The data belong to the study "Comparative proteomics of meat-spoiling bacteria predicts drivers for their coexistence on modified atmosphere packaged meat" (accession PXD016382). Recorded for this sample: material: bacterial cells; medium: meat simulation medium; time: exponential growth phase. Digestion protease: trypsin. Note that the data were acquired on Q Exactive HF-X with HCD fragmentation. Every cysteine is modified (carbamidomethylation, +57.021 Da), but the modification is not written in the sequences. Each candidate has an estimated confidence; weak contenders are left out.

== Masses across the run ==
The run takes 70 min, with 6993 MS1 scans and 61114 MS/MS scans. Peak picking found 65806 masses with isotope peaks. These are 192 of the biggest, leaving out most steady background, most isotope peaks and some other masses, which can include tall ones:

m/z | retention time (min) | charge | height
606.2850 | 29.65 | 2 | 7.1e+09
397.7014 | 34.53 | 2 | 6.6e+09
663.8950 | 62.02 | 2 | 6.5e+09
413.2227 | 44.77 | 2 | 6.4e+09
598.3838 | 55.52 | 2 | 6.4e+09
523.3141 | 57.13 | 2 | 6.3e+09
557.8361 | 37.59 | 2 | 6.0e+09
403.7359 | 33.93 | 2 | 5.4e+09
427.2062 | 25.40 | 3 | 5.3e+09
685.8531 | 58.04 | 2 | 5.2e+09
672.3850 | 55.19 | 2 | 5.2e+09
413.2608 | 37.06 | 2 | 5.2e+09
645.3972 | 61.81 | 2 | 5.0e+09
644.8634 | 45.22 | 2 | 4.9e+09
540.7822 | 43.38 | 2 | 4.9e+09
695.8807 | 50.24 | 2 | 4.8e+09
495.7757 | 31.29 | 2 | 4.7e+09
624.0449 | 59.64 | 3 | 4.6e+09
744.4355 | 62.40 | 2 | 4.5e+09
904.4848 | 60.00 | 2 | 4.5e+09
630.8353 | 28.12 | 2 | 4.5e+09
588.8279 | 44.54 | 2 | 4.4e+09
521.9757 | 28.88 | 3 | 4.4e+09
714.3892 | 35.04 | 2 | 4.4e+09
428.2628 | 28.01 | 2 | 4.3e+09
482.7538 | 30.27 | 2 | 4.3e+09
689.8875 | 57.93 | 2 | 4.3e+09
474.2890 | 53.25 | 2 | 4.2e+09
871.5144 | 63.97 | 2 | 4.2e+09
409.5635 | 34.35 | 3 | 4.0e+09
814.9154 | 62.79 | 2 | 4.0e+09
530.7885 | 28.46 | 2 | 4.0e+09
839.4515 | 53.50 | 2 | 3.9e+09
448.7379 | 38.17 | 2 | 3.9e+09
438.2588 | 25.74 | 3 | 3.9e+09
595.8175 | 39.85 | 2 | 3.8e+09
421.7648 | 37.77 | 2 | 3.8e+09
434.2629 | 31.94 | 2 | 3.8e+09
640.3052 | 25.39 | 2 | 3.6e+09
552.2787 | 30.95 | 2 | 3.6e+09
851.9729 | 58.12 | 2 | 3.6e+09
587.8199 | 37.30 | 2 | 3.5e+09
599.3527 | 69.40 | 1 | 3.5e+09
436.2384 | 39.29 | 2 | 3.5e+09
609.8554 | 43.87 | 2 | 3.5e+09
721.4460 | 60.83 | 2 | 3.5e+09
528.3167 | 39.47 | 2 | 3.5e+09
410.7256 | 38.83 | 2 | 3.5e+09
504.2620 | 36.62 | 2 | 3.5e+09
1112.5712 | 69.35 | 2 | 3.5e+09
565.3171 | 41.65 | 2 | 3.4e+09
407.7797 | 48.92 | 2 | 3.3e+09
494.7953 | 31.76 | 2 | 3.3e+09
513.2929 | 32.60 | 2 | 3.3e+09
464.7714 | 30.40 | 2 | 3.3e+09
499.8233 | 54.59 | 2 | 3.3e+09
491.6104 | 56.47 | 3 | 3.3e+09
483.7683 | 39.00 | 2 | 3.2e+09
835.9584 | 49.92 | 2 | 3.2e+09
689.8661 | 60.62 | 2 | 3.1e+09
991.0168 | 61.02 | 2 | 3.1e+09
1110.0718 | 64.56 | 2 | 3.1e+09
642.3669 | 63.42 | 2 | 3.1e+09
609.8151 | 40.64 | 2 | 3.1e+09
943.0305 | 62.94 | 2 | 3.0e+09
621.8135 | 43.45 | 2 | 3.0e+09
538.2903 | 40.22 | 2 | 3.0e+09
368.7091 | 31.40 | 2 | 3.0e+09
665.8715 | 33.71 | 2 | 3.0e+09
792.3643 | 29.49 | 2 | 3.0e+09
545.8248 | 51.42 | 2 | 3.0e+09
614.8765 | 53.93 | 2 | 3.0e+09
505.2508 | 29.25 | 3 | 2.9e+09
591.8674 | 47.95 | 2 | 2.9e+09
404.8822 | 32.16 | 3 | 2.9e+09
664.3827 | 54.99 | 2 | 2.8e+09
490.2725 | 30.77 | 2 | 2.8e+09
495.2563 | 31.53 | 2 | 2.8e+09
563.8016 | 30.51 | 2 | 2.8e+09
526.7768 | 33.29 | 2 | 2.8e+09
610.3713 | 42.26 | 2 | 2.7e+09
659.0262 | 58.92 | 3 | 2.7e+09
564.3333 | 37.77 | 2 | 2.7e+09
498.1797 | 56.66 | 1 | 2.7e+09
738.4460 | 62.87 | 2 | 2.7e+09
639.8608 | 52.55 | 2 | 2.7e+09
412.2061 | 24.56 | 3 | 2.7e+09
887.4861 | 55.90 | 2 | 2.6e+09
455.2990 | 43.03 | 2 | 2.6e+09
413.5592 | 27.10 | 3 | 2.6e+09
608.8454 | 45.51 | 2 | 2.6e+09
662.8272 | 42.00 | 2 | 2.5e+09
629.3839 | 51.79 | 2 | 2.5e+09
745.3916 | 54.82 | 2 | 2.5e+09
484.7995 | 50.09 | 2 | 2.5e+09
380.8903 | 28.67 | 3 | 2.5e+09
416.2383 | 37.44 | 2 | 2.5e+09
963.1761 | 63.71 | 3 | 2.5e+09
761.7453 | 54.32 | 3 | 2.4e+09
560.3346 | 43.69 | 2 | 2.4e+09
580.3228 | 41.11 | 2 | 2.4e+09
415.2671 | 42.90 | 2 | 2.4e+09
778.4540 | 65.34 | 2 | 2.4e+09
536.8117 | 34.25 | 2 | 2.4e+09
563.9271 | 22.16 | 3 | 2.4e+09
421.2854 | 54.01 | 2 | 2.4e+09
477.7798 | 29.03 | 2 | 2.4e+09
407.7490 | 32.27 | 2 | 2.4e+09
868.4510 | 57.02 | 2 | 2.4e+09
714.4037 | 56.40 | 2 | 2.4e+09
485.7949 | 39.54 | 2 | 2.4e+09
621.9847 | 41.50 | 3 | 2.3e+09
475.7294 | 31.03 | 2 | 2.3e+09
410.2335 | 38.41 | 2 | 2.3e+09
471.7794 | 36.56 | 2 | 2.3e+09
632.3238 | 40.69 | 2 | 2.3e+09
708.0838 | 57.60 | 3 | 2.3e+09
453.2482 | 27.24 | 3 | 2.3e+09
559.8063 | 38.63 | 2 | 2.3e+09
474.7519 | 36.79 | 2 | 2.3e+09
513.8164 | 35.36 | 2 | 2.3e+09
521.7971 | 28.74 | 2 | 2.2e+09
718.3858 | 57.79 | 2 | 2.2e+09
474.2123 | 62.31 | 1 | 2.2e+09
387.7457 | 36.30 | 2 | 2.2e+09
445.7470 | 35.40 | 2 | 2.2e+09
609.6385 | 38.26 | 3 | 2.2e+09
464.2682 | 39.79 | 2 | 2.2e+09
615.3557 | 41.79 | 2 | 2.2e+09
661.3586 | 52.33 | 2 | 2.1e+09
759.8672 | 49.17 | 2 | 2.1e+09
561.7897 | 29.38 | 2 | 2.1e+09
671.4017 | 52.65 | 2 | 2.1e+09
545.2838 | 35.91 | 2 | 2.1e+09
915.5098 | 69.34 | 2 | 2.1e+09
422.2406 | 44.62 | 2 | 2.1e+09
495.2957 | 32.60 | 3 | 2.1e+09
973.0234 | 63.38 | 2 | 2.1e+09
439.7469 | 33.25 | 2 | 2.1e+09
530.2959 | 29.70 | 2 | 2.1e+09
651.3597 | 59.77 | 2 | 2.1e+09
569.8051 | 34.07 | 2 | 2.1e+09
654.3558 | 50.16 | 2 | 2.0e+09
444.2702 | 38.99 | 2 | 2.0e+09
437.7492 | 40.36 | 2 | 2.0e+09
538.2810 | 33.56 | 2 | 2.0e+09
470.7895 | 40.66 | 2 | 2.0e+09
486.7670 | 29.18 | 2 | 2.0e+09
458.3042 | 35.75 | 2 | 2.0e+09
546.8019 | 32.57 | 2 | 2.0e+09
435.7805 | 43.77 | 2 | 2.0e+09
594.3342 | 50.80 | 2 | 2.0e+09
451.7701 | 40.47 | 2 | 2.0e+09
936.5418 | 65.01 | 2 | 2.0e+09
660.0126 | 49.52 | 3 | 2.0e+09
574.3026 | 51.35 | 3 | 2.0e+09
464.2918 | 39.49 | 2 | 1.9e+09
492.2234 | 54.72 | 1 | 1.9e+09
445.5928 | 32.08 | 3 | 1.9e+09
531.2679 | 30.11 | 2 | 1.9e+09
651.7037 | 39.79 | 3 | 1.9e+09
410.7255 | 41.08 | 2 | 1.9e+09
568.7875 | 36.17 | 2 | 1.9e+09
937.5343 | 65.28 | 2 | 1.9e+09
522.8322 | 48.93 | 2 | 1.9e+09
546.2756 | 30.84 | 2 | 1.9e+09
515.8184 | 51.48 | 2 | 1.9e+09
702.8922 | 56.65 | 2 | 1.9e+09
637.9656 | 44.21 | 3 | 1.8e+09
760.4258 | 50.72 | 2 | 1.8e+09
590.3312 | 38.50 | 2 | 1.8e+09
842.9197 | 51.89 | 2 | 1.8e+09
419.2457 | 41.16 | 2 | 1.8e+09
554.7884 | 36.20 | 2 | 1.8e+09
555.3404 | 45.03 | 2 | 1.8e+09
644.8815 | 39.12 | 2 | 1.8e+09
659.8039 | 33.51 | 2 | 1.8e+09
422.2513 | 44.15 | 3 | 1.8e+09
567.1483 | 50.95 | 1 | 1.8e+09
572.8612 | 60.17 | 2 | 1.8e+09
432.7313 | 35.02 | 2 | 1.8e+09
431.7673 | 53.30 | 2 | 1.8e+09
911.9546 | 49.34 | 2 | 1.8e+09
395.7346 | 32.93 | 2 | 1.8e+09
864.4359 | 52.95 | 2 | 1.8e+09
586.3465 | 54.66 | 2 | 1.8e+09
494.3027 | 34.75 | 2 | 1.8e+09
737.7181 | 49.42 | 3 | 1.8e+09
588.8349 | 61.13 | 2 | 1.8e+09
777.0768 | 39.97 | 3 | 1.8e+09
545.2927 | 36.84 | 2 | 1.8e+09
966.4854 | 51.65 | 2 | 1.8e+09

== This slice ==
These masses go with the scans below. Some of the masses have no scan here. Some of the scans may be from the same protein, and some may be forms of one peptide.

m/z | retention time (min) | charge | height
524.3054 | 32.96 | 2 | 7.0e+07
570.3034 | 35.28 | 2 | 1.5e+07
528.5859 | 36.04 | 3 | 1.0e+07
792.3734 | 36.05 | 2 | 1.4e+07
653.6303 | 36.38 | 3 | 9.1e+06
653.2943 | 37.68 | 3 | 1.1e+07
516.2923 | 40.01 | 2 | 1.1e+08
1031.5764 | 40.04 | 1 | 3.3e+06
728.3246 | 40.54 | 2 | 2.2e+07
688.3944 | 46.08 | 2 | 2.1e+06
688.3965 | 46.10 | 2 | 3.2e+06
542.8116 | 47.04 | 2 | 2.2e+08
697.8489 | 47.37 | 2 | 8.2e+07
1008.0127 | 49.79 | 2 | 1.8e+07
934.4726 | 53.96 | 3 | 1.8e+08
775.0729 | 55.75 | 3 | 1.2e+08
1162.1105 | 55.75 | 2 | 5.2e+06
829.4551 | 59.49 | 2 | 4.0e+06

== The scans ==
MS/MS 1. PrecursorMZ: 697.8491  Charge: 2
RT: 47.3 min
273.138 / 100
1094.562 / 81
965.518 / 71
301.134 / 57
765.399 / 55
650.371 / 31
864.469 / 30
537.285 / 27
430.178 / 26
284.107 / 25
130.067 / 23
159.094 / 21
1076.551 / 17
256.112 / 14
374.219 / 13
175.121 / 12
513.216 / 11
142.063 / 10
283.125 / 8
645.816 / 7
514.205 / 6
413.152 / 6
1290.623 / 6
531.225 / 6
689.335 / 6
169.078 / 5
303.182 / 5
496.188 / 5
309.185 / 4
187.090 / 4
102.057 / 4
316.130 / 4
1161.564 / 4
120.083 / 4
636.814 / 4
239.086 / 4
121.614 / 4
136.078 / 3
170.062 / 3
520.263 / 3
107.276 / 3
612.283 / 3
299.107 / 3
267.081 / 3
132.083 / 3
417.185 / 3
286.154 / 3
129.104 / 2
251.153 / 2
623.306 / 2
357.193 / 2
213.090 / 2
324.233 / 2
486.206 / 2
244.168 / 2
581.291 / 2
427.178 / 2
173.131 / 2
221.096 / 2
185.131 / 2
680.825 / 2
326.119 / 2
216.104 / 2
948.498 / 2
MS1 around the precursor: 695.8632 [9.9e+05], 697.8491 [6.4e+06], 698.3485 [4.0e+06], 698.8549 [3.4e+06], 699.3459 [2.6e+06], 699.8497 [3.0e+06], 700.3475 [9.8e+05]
Peaks accounted for: {"175.121": "y1 +R", "303.182": "y2 +Q", "374.219": "y3 +A", "537.285": "y4 +Y", "650.371": "y5 +I", "765.399": "y6 +D", "864.469": "y7 +V", "965.518": "y8 +T", "1094.562": "y9 +E", "301.134": "b2 +NW", "430.178": "b3 +E", "531.225": "b4 +T", "286.154": "y2-NH3", "357.193": "y3-NH3", "520.263": "y4-NH3", "948.498": "y8-NH3", "1076.551": "y9-H2O", "283.125": "b2-H2O", "284.107": "b2-NH3", "413.152": "b3-NH3", "513.216": "b4-H2O", "514.205": "b4-NH3", "612.283": "b5-H2O", "273.138": "a2", "689.335": "prec-NH3++", "417.185": "internal WET", "102.057": "imm. E", "136.078": "imm. Y", "159.094": "imm. W"}
Best hit: NWETVDIYAQR
Conf.: 99%

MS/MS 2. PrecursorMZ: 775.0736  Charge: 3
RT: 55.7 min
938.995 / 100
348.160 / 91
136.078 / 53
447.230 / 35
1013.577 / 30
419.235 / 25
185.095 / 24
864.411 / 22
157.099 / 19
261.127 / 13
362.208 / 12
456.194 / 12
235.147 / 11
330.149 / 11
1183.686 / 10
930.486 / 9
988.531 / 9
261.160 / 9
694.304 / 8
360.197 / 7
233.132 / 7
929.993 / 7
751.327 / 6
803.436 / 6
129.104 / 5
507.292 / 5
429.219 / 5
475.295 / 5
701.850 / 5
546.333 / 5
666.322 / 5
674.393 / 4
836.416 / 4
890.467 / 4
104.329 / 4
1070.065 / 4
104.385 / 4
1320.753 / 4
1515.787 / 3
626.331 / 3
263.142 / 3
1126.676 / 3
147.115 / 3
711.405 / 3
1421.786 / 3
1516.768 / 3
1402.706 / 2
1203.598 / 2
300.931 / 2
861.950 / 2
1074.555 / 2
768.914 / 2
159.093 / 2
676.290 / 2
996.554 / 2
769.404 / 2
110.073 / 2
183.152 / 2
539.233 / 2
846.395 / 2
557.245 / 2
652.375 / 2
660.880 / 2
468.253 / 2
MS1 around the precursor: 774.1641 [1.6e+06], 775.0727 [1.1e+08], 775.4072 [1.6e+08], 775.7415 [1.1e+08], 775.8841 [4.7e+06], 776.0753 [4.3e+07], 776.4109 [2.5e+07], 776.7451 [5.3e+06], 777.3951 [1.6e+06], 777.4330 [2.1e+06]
Peaks accounted for: {"147.115": "y1 +K", "261.160": "y2 +N", "362.208": "y3 +T", "475.295": "y4 +L", "546.333": "y5 +A", "674.393": "y6 +Q", "803.436": "y7 +E", "1013.577": "y9 +PI", "507.292": "y9++", "1183.686": "y11 +GL", "1320.753": "y12 +H", "660.880": "y12++", "1421.786": "y13 +T", "711.405": "y13++", "768.914": "y14++ +D", "861.950": "y15++ +W", "890.467": "y16++ +G", "938.995": "y17++ +P", "988.531": "y18++ +V", "1070.065": "y19++ +Y", "185.095": "b2 +SP", "348.160": "b3 +Y", "447.230": "b4 +V", "129.104": "y1-H2O", "996.554": "y9-NH3", "929.993": "y17-H2O++", "930.486": "y17-NH3++", "330.149": "b3-H2O", "429.219": "b4-H2O", "157.099": "a2", "419.235": "a4", "769.404": "prec-NH3+++", "233.132": "internal PY-CO", "235.147": "internal YV-CO", "261.127": "internal PY", "263.142": "internal YV", "360.197": "internal PYV", "456.194": "internal PGWD", "468.253": "internal PIEQ", "557.245": "internal PGWDT", "652.375": "internal PIEQAL", "694.304": "internal PGWDTH", "110.073": "imm. H", "136.078": "imm. Y", "159.093": "imm. W"}
Best hit: SPYVPGWDTHGLPIEQALTNK
Conf.: 99%

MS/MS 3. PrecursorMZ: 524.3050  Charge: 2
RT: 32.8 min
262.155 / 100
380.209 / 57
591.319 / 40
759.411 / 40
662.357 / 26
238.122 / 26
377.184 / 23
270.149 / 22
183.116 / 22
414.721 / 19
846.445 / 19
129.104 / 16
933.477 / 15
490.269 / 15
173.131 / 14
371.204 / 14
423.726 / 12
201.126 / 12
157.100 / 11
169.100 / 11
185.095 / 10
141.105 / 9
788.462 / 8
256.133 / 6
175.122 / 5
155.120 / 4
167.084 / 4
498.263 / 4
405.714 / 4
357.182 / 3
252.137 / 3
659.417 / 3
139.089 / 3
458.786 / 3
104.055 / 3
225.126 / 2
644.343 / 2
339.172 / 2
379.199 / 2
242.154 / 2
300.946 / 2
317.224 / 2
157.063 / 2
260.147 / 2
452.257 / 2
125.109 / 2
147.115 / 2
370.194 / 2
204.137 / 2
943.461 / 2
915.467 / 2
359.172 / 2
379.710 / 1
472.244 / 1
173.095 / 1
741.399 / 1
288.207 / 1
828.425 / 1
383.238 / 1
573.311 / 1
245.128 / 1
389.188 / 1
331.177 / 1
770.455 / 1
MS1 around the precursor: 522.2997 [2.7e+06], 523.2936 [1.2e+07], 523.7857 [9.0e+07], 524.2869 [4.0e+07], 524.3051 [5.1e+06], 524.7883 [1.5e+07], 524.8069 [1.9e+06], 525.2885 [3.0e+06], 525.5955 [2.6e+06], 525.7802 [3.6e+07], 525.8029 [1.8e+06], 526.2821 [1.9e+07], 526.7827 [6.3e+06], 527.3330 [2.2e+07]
Peaks accounted for: {"147.115": "y1 +K", "204.137": "y2 +G", "317.224": "y3 +L", "659.417": "y6 +TLQ", "788.462": "y7 +E", "458.786": "y8++ +K", "260.147": "b2 +MK", "389.188": "b3 +E", "129.104": "y1-H2O", "770.455": "y7-H2O", "104.055": "imm. M"}
Best hit: MKETLQLGK
Conf.: 90%

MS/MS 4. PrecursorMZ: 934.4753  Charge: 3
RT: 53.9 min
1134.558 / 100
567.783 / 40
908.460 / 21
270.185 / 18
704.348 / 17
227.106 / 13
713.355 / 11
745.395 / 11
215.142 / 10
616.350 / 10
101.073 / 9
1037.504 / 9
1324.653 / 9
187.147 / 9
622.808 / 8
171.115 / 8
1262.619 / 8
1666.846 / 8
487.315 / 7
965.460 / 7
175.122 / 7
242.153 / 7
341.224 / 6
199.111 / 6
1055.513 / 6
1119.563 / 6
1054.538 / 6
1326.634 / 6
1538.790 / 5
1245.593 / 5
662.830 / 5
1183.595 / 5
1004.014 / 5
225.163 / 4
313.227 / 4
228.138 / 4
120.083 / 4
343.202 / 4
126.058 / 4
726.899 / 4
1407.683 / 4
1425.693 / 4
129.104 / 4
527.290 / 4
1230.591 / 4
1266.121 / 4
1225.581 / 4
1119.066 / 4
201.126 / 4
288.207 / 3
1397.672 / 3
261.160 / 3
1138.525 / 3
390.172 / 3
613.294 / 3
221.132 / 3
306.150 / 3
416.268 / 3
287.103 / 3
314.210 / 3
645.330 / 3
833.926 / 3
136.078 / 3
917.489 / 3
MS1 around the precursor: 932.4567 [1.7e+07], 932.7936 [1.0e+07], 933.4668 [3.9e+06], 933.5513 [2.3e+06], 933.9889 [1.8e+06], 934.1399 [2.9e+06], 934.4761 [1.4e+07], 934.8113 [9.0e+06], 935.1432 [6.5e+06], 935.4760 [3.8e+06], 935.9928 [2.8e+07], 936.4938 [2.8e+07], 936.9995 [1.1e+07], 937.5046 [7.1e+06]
Peaks accounted for: {"175.122": "y1 +R", "288.207": "y2 +I", "416.268": "y3 +Q", "616.350": "y5 +EA", "745.395": "y6 +E", "908.460": "y7 +Y", "1037.504": "y8 +E", "1134.558": "y9 +P", "567.783": "y9++", "1262.619": "y10 +Q", "1230.591": "y20++", "1266.121": "y21++ +A", "171.115": "b2 +LG", "270.185": "b3 +V", "341.224": "b4 +A", "527.290": "b6 +GE", "965.460": "b9 +WDH", "1225.581": "b11 +PY", "613.294": "b11++", "1324.653": "b12 +V", "662.830": "b12++", "1425.693": "b13 +T", "713.355": "b13++", "1538.790": "b14 +L", "1666.846": "b15 +Q", "833.926": "b15++", "1245.593": "y10-NH3", "622.808": "y10-H2O++", "1407.683": "b13-H2O", "704.348": "b13-H2O++", "313.227": "a4", "187.147": "internal TL-CO", "199.111": "internal PE-CO", "201.126": "internal VT", "215.142": "internal TL", "227.106": "internal PE", "228.138": "internal GVA", "242.153": "internal LQ", "314.210": "internal VTL", "343.202": "internal TLQ", "390.172": "internal PEY", "101.073": "imm. Q", "136.078": "imm. Y"}
Best hit: LGVAGEWDHPYVTLQPEYEEAQIR isolated at M+1
Conf.: 99%

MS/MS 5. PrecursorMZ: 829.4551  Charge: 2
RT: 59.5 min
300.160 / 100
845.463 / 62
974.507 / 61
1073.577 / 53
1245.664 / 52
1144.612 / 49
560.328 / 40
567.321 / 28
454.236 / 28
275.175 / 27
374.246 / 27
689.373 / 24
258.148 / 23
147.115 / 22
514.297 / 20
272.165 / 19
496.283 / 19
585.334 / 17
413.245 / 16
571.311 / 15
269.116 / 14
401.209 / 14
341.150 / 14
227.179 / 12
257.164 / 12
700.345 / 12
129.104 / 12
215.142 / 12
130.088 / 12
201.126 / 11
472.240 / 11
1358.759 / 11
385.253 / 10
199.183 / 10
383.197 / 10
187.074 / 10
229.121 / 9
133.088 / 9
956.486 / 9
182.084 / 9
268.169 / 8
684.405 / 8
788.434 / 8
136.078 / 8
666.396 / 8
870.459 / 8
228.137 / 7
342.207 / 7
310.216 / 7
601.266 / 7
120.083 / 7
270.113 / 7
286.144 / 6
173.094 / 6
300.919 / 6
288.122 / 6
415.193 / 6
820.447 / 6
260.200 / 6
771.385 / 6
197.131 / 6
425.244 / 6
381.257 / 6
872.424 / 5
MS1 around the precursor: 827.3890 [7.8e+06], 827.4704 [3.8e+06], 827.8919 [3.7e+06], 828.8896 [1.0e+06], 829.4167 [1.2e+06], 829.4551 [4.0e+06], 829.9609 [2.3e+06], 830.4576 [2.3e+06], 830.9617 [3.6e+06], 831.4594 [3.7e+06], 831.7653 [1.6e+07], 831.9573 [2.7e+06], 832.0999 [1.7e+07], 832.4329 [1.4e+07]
Peaks accounted for: {"147.115": "y1 +K", "275.175": "y2 +Q", "374.246": "y3 +V", "560.328": "y4 +W", "689.373": "y5 +E", "788.434": "y6 +V", "845.463": "y7 +G", "974.507": "y8 +E", "1073.577": "y9 +V", "1144.612": "y10 +A", "1245.664": "y11 +T", "1358.759": "y12 +L", "187.074": "b2 +AD", "300.160": "b3 +I", "413.245": "b4 +L", "514.297": "b5 +T", "585.334": "b6 +A", "684.405": "b7 +V", "129.104": "y1-H2O", "130.088": "y1-NH3", "257.164": "y2-H2O", "258.148": "y2-NH3", "496.283": "b5-H2O", "567.321": "b6-H2O", "666.396": "b7-H2O", "272.165": "a3", "385.253": "a4", "820.447": "prec-H2O++", "173.094": "internal TA", "197.131": "internal LT-H2O", "199.183": "internal IL-CO", "201.126": "internal DI-CO", "215.142": "internal LT", "227.179": "internal IL", "228.137": "internal VQ", "229.121": "internal DI", "286.144": "internal VEG", "342.207": "internal DIL", "401.209": "internal TAVE"}
Best hit: ADILTAVEGVEWVQK
Conf.: 99%

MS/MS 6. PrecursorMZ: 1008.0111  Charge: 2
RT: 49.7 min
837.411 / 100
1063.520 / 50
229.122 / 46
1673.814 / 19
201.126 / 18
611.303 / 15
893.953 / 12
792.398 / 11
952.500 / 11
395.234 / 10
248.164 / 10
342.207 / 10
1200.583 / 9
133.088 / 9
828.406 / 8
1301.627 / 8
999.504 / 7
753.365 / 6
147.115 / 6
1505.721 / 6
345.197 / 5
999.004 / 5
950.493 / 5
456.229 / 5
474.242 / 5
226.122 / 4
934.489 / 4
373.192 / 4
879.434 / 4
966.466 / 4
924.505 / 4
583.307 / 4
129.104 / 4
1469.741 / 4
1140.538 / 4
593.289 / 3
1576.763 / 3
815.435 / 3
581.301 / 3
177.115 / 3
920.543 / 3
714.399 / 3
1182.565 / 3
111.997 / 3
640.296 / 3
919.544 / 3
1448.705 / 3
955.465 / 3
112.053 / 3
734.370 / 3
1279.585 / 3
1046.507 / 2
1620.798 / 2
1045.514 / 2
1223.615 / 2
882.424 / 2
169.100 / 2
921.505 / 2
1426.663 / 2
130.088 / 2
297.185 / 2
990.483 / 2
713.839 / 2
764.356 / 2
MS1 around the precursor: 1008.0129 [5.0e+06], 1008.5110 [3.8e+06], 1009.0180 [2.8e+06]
Peaks accounted for: {"147.115": "y1 +K", "248.164": "y2 +T", "395.234": "y3 +F", "581.301": "y5 +GE", "792.398": "y7 +PN", "879.434": "y8 +S", "966.466": "y9 +S", "1063.520": "y10 +P", "1200.583": "y11 +H", "1301.627": "y12 +T", "1448.705": "y13 +F", "1505.721": "y14 +G", "753.365": "y14++", "1576.763": "y15 +A", "1673.814": "y16 +P", "837.411": "y16++", "893.953": "y17++ +L", "950.493": "y18++ +L", "229.122": "b2 +DL", "342.207": "b3 +L", "815.435": "b8", "952.500": "b9 +H", "1223.615": "b12 +PSS", "1620.798": "b16", "129.104": "y1-H2O", "130.088": "y1-NH3", "1045.514": "y10-H2O", "1182.565": "y11-H2O", "828.406": "y16-H2O++", "934.489": "b9-H2O", "201.126": "a2", "924.505": "a9", "999.004": "prec-H2O++", "999.504": "prec-NH3++", "169.100": "internal PA", "226.122": "internal PAG", "373.192": "internal PAGF", "474.242": "internal PAGFT", "611.303": "internal PAGFTH"}
Best hit: DLLPAGFTHPSSPNGEFTK
Conf.: 99%

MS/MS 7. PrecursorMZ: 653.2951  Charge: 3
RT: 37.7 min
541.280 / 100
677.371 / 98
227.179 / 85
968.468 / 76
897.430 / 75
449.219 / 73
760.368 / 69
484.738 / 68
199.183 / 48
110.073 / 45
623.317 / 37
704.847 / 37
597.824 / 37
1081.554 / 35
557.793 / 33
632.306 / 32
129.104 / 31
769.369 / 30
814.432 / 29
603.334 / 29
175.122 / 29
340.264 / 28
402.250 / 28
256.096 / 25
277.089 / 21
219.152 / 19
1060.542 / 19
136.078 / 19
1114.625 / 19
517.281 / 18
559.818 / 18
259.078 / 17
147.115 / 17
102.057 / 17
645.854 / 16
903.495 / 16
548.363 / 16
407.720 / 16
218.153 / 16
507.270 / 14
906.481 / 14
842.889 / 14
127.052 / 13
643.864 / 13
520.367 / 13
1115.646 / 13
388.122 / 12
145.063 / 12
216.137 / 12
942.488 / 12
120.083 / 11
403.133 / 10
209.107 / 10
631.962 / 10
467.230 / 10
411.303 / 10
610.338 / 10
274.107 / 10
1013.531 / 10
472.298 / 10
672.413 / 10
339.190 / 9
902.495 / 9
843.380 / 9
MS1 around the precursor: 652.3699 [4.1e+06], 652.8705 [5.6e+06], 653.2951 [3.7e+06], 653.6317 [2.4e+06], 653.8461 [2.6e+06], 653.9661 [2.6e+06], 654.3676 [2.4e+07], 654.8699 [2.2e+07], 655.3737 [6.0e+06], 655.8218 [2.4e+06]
Peaks accounted for: {"175.122": "y1 +R", "467.230": "y3 +YE", "677.371": "y5 +PL", "339.190": "y5++", "814.432": "y6 +H", "407.720": "y6++", "942.488": "y7 +Q", "1013.531": "y8 +A", "507.270": "y8++", "557.793": "y9++ +T", "623.317": "y10++ +M", "704.847": "y11++ +Y", "769.369": "y12++ +E", "842.889": "y13++ +M[+15.9949]", "145.063": "b2 +GS", "274.107": "b3 +E", "449.219": "y3-H2O", "760.368": "y12-H2O++", "127.052": "b2-H2O", "256.096": "b3-H2O", "403.133": "b4-H2O", "631.962": "prec-CH4SO+++", "102.057": "imm. E", "110.073": "imm. H", "136.078": "imm. Y"}
Best hit: GSEM[+15.9949]EYMTAQHPLYER
Conf.: 99%

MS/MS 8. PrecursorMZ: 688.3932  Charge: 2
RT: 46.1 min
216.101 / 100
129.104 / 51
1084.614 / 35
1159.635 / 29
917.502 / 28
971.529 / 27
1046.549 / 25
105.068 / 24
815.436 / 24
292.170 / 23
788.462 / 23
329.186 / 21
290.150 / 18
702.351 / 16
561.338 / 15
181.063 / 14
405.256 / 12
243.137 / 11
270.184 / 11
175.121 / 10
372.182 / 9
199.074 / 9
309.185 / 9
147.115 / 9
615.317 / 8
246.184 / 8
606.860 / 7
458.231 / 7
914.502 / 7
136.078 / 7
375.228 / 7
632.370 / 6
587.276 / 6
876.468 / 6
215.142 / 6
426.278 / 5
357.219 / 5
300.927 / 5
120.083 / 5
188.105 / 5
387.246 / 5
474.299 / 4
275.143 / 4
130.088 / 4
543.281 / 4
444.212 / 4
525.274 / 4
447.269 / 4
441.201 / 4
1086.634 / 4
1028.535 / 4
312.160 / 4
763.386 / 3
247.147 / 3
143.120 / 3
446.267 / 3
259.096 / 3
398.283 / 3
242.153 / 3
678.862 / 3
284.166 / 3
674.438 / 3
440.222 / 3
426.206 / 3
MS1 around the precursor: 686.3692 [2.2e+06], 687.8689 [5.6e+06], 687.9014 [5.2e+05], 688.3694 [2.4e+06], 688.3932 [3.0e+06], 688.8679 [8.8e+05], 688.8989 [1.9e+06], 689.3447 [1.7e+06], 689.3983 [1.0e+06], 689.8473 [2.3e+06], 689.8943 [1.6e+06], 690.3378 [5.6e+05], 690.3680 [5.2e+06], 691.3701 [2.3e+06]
Peaks accounted for: {"175.121": "y1 +R", "290.150": "y2 +D", "615.317": "y5 +PID", "702.351": "y6 +S", "815.436": "y7 +L", "914.502": "y8 +V", "971.529": "y9 +G", "1084.614": "y10 +L", "606.860": "y11++ +K", "292.170": "b2 +YK", "405.256": "b3 +L", "674.438": "b6 +GVL", "1086.634": "b10", "275.143": "b2-NH3", "387.246": "b3-H2O", "270.184": "internal LGV", "357.219": "internal GVLS", "398.283": "internal KLGV", "441.201": "internal PIDD", "136.078": "imm. Y"}
Best hit: YKLGVLSPIDDR
Conf.: 99%

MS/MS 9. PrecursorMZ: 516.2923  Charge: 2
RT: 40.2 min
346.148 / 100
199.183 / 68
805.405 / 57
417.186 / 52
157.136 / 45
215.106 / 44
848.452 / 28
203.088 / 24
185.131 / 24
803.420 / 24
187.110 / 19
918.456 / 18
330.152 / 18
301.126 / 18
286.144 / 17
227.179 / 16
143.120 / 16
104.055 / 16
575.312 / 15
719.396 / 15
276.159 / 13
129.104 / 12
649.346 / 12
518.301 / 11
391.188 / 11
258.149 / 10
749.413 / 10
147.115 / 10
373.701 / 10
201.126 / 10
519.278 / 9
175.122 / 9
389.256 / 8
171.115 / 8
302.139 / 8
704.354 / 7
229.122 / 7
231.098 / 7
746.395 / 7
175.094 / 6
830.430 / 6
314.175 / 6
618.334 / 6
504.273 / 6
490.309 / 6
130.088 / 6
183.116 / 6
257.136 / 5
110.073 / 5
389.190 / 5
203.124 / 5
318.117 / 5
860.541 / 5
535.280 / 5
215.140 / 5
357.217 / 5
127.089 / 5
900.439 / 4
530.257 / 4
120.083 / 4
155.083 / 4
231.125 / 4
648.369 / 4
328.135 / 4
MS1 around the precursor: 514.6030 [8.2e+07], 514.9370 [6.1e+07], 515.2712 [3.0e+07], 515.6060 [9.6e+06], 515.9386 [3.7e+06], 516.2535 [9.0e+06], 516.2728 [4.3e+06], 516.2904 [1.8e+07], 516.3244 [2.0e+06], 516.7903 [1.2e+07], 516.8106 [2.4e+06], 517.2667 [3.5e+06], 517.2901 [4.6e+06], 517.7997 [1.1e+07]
Peaks accounted for: {"147.115": "y1 +K", "276.159": "y2 +E", "391.188": "y3 +D", "504.273": "y4 +L", "575.312": "y5 +A", "704.354": "y6 +E", "805.405": "y7 +T", "227.179": "b2 +LI", "129.104": "y1-H2O", "130.088": "y1-NH3", "258.149": "y2-H2O", "199.183": "a2", "302.139": "internal TEA", "314.175": "internal EAL"}
Best hit: LITEALDEK
Conf.: 99%

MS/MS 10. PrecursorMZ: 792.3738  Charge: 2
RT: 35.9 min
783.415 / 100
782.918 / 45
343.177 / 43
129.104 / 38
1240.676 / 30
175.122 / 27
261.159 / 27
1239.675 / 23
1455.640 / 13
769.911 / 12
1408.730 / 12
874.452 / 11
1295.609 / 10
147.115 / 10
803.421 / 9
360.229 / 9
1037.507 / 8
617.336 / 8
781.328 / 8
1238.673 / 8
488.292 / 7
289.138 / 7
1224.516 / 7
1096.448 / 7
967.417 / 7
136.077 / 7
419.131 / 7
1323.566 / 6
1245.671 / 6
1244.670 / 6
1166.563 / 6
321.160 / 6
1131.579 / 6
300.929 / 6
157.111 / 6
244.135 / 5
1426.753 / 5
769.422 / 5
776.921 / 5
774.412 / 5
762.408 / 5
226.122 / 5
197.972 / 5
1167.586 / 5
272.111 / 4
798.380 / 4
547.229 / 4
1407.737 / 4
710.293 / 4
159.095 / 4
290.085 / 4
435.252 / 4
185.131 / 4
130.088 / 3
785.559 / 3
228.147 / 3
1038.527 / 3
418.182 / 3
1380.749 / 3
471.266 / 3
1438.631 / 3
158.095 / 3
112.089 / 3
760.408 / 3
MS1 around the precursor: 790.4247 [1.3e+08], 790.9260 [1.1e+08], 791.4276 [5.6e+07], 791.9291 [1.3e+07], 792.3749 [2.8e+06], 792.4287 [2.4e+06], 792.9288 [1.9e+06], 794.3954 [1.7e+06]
Peaks accounted for: {"147.115": "y1 +K", "261.159": "y2 +N", "360.229": "y3 +V", "488.292": "y4 +Q", "617.336": "y5 +E", "803.421": "y6 +W", "874.452": "y7 +A", "1037.507": "y8 +Y", "1166.563": "y9 +E", "1295.609": "y10 +E", "1455.640": "y11 +C", "289.138": "b2 +KC", "418.182": "b3 +E", "547.229": "b4 +E", "710.293": "b5 +Y", "781.328": "b6 +A", "967.417": "b7 +W", "1096.448": "b8 +E", "1224.516": "b9 +Q", "129.104": "y1-H2O", "130.088": "y1-NH3", "244.135": "y2-NH3", "471.266": "y4-NH3", "1438.631": "y11-NH3", "272.111": "b2-NH3", "419.131": "internal CEE", "136.077": "imm. Y", "159.095": "imm. W"}
Best hit: KCEEYAWEQVNK
Conf.: 99%

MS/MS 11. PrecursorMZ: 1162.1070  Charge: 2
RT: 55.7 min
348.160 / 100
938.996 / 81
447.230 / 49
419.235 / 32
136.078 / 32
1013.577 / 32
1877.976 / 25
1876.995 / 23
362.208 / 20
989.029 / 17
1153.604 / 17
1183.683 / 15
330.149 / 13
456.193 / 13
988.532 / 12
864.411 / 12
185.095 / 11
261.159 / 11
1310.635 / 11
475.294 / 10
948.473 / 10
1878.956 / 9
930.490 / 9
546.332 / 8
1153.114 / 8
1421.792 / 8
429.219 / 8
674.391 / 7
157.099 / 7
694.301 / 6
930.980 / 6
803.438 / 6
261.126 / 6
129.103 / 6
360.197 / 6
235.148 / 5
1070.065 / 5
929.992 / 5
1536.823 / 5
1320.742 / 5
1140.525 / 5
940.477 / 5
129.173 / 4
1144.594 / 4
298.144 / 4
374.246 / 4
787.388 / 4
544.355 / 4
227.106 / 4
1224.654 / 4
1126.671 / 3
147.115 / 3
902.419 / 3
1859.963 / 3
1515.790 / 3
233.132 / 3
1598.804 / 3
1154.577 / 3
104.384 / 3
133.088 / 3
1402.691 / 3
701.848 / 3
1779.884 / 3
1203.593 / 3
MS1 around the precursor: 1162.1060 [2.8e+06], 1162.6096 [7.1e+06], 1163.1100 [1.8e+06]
The same neutral mass as scan 2, in a different charge state and at about the same time. Recurring here: scan 2's y7, y9, y11, y12, y13, y17++, y18++ and y19++.
Peaks accounted for: {"147.115": "y1 +K", "261.159": "y2 +N", "362.208": "y3 +T", "475.294": "y4 +L", "546.332": "y5 +A", "674.391": "y6 +Q", "803.438": "y7 +E", "1013.577": "y9 +PI", "1126.671": "y10 +L", "1183.683": "y11 +G", "1320.742": "y12 +H", "1421.792": "y13 +T", "1536.823": "y14 +D", "1876.995": "y17 +PGW", "938.996": "y17++", "988.532": "y18++ +V", "1070.065": "y19++ +Y", "185.095": "b2 +SP", "348.160": "b3 +Y", "447.230": "b4 +V", "787.388": "b7 +PGW", "902.419": "b8 +D", "1140.525": "b10 +TH", "1310.635": "b12 +GL", "129.103": "y1-H2O", "1859.963": "y17-NH3", "929.992": "y17-H2O++", "330.149": "b3-H2O", "429.219": "b4-H2O", "157.099": "a2", "419.235": "a4", "233.132": "internal PY-CO", "261.126": "internal PY", "360.197": "internal PYV", "456.193": "internal PGWD", "694.301": "internal PGWDTH", "136.078": "imm. Y", "930.490": "y17-H2O++ isotope", "989.029": "y18++ isotope"}
Best hit: SPYVPGWDTHGLPIEQALTNK
Conf.: 99%

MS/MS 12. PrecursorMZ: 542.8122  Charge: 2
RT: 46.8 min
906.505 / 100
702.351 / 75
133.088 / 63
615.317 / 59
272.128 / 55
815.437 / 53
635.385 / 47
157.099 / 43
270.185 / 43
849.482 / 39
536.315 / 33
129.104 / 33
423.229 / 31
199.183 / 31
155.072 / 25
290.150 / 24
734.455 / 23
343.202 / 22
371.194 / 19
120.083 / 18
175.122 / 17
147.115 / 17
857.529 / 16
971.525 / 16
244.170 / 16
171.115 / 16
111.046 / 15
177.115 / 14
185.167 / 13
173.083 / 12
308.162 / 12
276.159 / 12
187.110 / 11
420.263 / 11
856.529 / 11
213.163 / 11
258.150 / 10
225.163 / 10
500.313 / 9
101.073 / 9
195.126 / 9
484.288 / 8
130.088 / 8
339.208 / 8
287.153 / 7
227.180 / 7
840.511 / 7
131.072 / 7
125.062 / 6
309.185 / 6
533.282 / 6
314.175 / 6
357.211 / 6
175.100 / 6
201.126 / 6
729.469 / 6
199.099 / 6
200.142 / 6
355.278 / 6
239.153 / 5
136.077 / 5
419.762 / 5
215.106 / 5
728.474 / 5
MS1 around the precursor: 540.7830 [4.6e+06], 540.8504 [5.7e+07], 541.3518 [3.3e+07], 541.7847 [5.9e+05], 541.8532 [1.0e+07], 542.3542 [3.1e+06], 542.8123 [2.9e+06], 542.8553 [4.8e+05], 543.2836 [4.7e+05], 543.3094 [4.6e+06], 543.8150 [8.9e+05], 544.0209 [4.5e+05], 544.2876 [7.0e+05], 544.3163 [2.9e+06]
Against scan 8, the neutral mass is about 291.16 Da lighter. Shared peaks include that scan's y1, y2, y5, y6, y7 and y9.
Peaks accounted for: {"175.122": "y1 +R", "290.150": "y2 +D", "615.317": "y5 +PID", "308.162": "y5++", "702.351": "y6 +S", "815.437": "y7 +L", "971.525": "y9 +GV", "171.115": "b2 +LG", "270.185": "b3 +V"}
Best hit: LGVLSPIDDR
Conf.: 99%

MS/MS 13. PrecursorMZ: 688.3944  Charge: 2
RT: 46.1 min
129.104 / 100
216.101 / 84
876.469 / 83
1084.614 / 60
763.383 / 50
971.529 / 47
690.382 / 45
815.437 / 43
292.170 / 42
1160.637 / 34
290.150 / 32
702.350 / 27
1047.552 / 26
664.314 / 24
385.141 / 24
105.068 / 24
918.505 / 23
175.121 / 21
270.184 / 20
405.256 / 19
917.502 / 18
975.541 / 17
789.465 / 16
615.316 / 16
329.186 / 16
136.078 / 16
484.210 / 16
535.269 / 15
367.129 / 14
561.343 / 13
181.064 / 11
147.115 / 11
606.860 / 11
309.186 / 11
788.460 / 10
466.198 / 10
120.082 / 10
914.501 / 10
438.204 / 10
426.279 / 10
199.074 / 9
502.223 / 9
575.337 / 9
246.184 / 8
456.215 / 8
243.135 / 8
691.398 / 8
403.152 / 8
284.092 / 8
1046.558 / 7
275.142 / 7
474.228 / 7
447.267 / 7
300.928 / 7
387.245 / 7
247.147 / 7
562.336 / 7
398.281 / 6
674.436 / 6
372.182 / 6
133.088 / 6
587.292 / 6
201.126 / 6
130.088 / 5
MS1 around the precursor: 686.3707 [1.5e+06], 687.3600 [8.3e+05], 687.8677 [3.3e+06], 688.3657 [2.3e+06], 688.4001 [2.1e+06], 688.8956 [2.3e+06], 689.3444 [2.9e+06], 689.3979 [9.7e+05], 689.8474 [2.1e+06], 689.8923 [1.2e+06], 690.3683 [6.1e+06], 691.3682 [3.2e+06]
The same precursor as scan 8 and at about the same time. The peaks in common include scan 8's y2, y5, y6, y7, y8, y9, y10 and y11++.
Peaks accounted for: {"175.121": "y1 +R", "290.150": "y2 +D", "615.316": "y5 +PID", "702.350": "y6 +S", "815.437": "y7 +L", "914.501": "y8 +V", "971.529": "y9 +G", "1084.614": "y10 +L", "606.860": "y11++ +K", "292.170": "b2 +YK", "405.256": "b3 +L", "561.343": "b5 +GV", "674.436": "b6 +L", "275.142": "b2-NH3", "387.245": "b3-H2O", "270.184": "internal LGV", "398.281": "internal KLGV", "136.078": "imm. Y"}
Best hit: YKLGVLSPIDDR
Conf.: 99%

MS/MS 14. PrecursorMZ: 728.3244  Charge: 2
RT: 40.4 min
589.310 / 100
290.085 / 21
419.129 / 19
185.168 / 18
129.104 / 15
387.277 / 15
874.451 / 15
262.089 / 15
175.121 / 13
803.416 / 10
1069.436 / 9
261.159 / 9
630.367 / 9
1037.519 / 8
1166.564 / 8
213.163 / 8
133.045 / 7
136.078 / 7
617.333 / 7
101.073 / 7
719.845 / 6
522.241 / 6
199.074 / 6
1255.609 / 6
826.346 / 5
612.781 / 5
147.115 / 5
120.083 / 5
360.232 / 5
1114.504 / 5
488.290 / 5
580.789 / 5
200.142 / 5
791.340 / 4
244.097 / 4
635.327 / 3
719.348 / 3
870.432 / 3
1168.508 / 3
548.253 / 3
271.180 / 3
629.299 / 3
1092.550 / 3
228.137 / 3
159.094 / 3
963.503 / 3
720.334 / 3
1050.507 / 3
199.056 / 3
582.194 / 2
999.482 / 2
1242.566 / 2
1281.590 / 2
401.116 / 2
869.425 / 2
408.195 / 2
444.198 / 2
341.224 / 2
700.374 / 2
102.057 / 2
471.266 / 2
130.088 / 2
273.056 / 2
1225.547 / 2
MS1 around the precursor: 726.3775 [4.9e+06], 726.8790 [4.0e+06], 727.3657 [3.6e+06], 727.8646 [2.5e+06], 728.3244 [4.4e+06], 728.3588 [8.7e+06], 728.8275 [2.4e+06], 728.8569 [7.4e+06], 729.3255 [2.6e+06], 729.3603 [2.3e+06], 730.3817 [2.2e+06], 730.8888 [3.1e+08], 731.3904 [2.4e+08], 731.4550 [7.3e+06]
Compared with scan 10, the neutral mass is about 128.10 Da lighter. Recurring here: that scan's y2, y3, y4, y5, y6, y7, y8 and y9. Moved by the same mass: scan 10's b3 to 290.085 (b2 here), b4 to 419.129 (b3 here), b5 to 582.194 (b4 here).
Peaks accounted for: {"147.115": "y1 +K", "261.159": "y2 +N", "360.232": "y3 +V", "488.290": "y4 +Q", "617.333": "y5 +E", "803.416": "y6 +W", "874.451": "y7 +A", "1037.519": "y8 +Y", "1166.564": "y9 +E", "290.085": "b2 +CE", "419.129": "b3 +E", "582.194": "b4 +Y", "129.104": "y1-H2O", "130.088": "y1-NH3", "471.266": "y4-NH3", "401.116": "b3-H2O", "133.045": "a1", "262.089": "a2", "101.073": "imm. Q", "102.057": "imm. E", "136.078": "imm. Y", "159.094": "imm. W"}
Best hit: CEEYAWEQVNK
Conf.: 99%
Likely co-fragmented peptide: YDFREDQDVIR/2 at m/z 728.36, with y1 175.121, y3 387.277, y5 630.367, b6 826.346, b8 1069.436, b9 1168.508, b10 1281.590

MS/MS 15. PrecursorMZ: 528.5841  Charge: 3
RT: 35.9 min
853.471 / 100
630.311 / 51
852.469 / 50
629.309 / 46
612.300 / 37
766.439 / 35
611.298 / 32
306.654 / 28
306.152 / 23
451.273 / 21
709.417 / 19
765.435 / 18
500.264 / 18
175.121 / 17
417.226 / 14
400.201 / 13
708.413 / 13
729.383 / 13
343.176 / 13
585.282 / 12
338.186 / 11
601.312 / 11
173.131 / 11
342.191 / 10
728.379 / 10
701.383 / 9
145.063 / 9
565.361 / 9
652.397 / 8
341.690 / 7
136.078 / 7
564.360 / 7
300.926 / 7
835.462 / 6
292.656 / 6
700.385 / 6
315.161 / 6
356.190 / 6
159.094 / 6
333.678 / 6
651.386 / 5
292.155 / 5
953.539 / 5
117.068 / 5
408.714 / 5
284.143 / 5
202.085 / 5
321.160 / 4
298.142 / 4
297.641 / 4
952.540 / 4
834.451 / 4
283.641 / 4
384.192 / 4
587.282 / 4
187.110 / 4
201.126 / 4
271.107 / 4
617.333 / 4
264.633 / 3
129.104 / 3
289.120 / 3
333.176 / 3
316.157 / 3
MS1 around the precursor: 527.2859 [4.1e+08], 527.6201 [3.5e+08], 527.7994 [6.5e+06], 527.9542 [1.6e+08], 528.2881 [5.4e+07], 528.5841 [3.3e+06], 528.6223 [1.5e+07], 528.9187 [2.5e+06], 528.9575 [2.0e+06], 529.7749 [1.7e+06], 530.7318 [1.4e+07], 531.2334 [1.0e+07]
Peaks accounted for: {"617.333": "y5", "129.104": "y1-H2O", "136.078": "imm. Y", "159.094": "imm. W"}
Best hit: KCEEYAWEQVNK
Conf.: 60%

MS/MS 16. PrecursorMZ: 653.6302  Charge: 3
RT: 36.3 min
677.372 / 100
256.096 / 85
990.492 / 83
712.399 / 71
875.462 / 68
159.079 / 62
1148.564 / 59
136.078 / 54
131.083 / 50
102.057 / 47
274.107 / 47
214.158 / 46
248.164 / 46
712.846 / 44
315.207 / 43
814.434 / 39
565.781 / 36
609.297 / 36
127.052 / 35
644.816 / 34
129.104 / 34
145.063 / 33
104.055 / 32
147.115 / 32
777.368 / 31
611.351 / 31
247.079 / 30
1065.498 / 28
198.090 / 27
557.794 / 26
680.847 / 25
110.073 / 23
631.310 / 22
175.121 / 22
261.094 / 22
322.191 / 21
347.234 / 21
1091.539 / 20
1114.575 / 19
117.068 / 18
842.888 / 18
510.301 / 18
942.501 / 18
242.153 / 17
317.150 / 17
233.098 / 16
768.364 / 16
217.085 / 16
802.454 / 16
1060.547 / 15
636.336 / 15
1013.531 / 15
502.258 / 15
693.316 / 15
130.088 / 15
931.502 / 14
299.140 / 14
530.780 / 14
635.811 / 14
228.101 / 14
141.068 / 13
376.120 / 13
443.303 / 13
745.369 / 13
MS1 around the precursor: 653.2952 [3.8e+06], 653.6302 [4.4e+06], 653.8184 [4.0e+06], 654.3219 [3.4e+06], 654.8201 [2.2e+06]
Peaks accounted for: {"175.121": "y1 +R", "677.372": "y5", "814.434": "y6 +H", "942.501": "y7 +Q", "1013.531": "y8 +A", "1114.575": "y9 +T", "557.794": "y9++", "631.310": "y10++ +M[+15.9949]", "712.846": "y11++ +Y", "777.368": "y12++ +E", "842.888": "y13++ +M", "145.063": "b2 +GS", "274.107": "b3 +E", "680.847": "y11-CH4SO++", "745.369": "y12-CH4SO++", "768.364": "y12-H2O++", "127.052": "b2-H2O", "256.096": "b3-H2O", "117.068": "a2", "102.057": "imm. E", "104.055": "imm. M", "110.073": "imm. H", "136.078": "imm. Y"}
Best hit: GSEMEYM[+15.9949]TAQHPLYER isolated at M+1
Conf.: 99%

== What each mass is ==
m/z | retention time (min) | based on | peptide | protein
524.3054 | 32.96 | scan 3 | MKETLQLGK | ileS
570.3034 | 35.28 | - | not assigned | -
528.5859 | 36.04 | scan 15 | KCEEYAWEQVNK (uncertain) | ileS, if the peptide is right
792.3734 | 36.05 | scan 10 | KCEEYAWEQVNK | ileS
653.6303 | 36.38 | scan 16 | GSEMEYM[+15.9949]TAQHPLYER isolated at M+1 | ileS
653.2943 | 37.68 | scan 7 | GSEM[+15.9949]EYMTAQHPLYER | ileS
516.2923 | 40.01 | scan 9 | LITEALDEK | ileS
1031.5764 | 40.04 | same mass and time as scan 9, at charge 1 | LITEALDEK | ileS
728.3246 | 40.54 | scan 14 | CEEYAWEQVNK | ileS
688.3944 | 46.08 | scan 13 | YKLGVLSPIDDR | ileS
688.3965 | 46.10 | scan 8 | YKLGVLSPIDDR | ileS
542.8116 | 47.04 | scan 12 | LGVLSPIDDR | ileS
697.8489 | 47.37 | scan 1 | NWETVDIYAQR | ileS
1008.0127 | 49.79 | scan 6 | DLLPAGFTHPSSPNGEFTK | ileS
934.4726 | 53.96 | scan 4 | LGVAGEWDHPYVTLQPEYEEAQIR isolated at M+1 | ileS
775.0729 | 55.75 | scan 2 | SPYVPGWDTHGLPIEQALTNK | ileS
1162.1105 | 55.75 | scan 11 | SPYVPGWDTHGLPIEQALTNK | ileS
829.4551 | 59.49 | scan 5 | ADILTAVEGVEWVQK | ileS

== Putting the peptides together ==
- Scans 1, 2, 3, 4, 5, 6, 7, 8, 9, 10, 11, 12, 13, 14 and 16: 12 peptides of Isoleucine--tRNA ligase (ileS, A0A7Z8CYC5). These scans cover residues 3-11, 30-40, 88-108, 123-134, 142-165, 288-303, 339-350, 371-379, 419-433 and 500-518 of its 928 residues. Scan 15 may belong here too.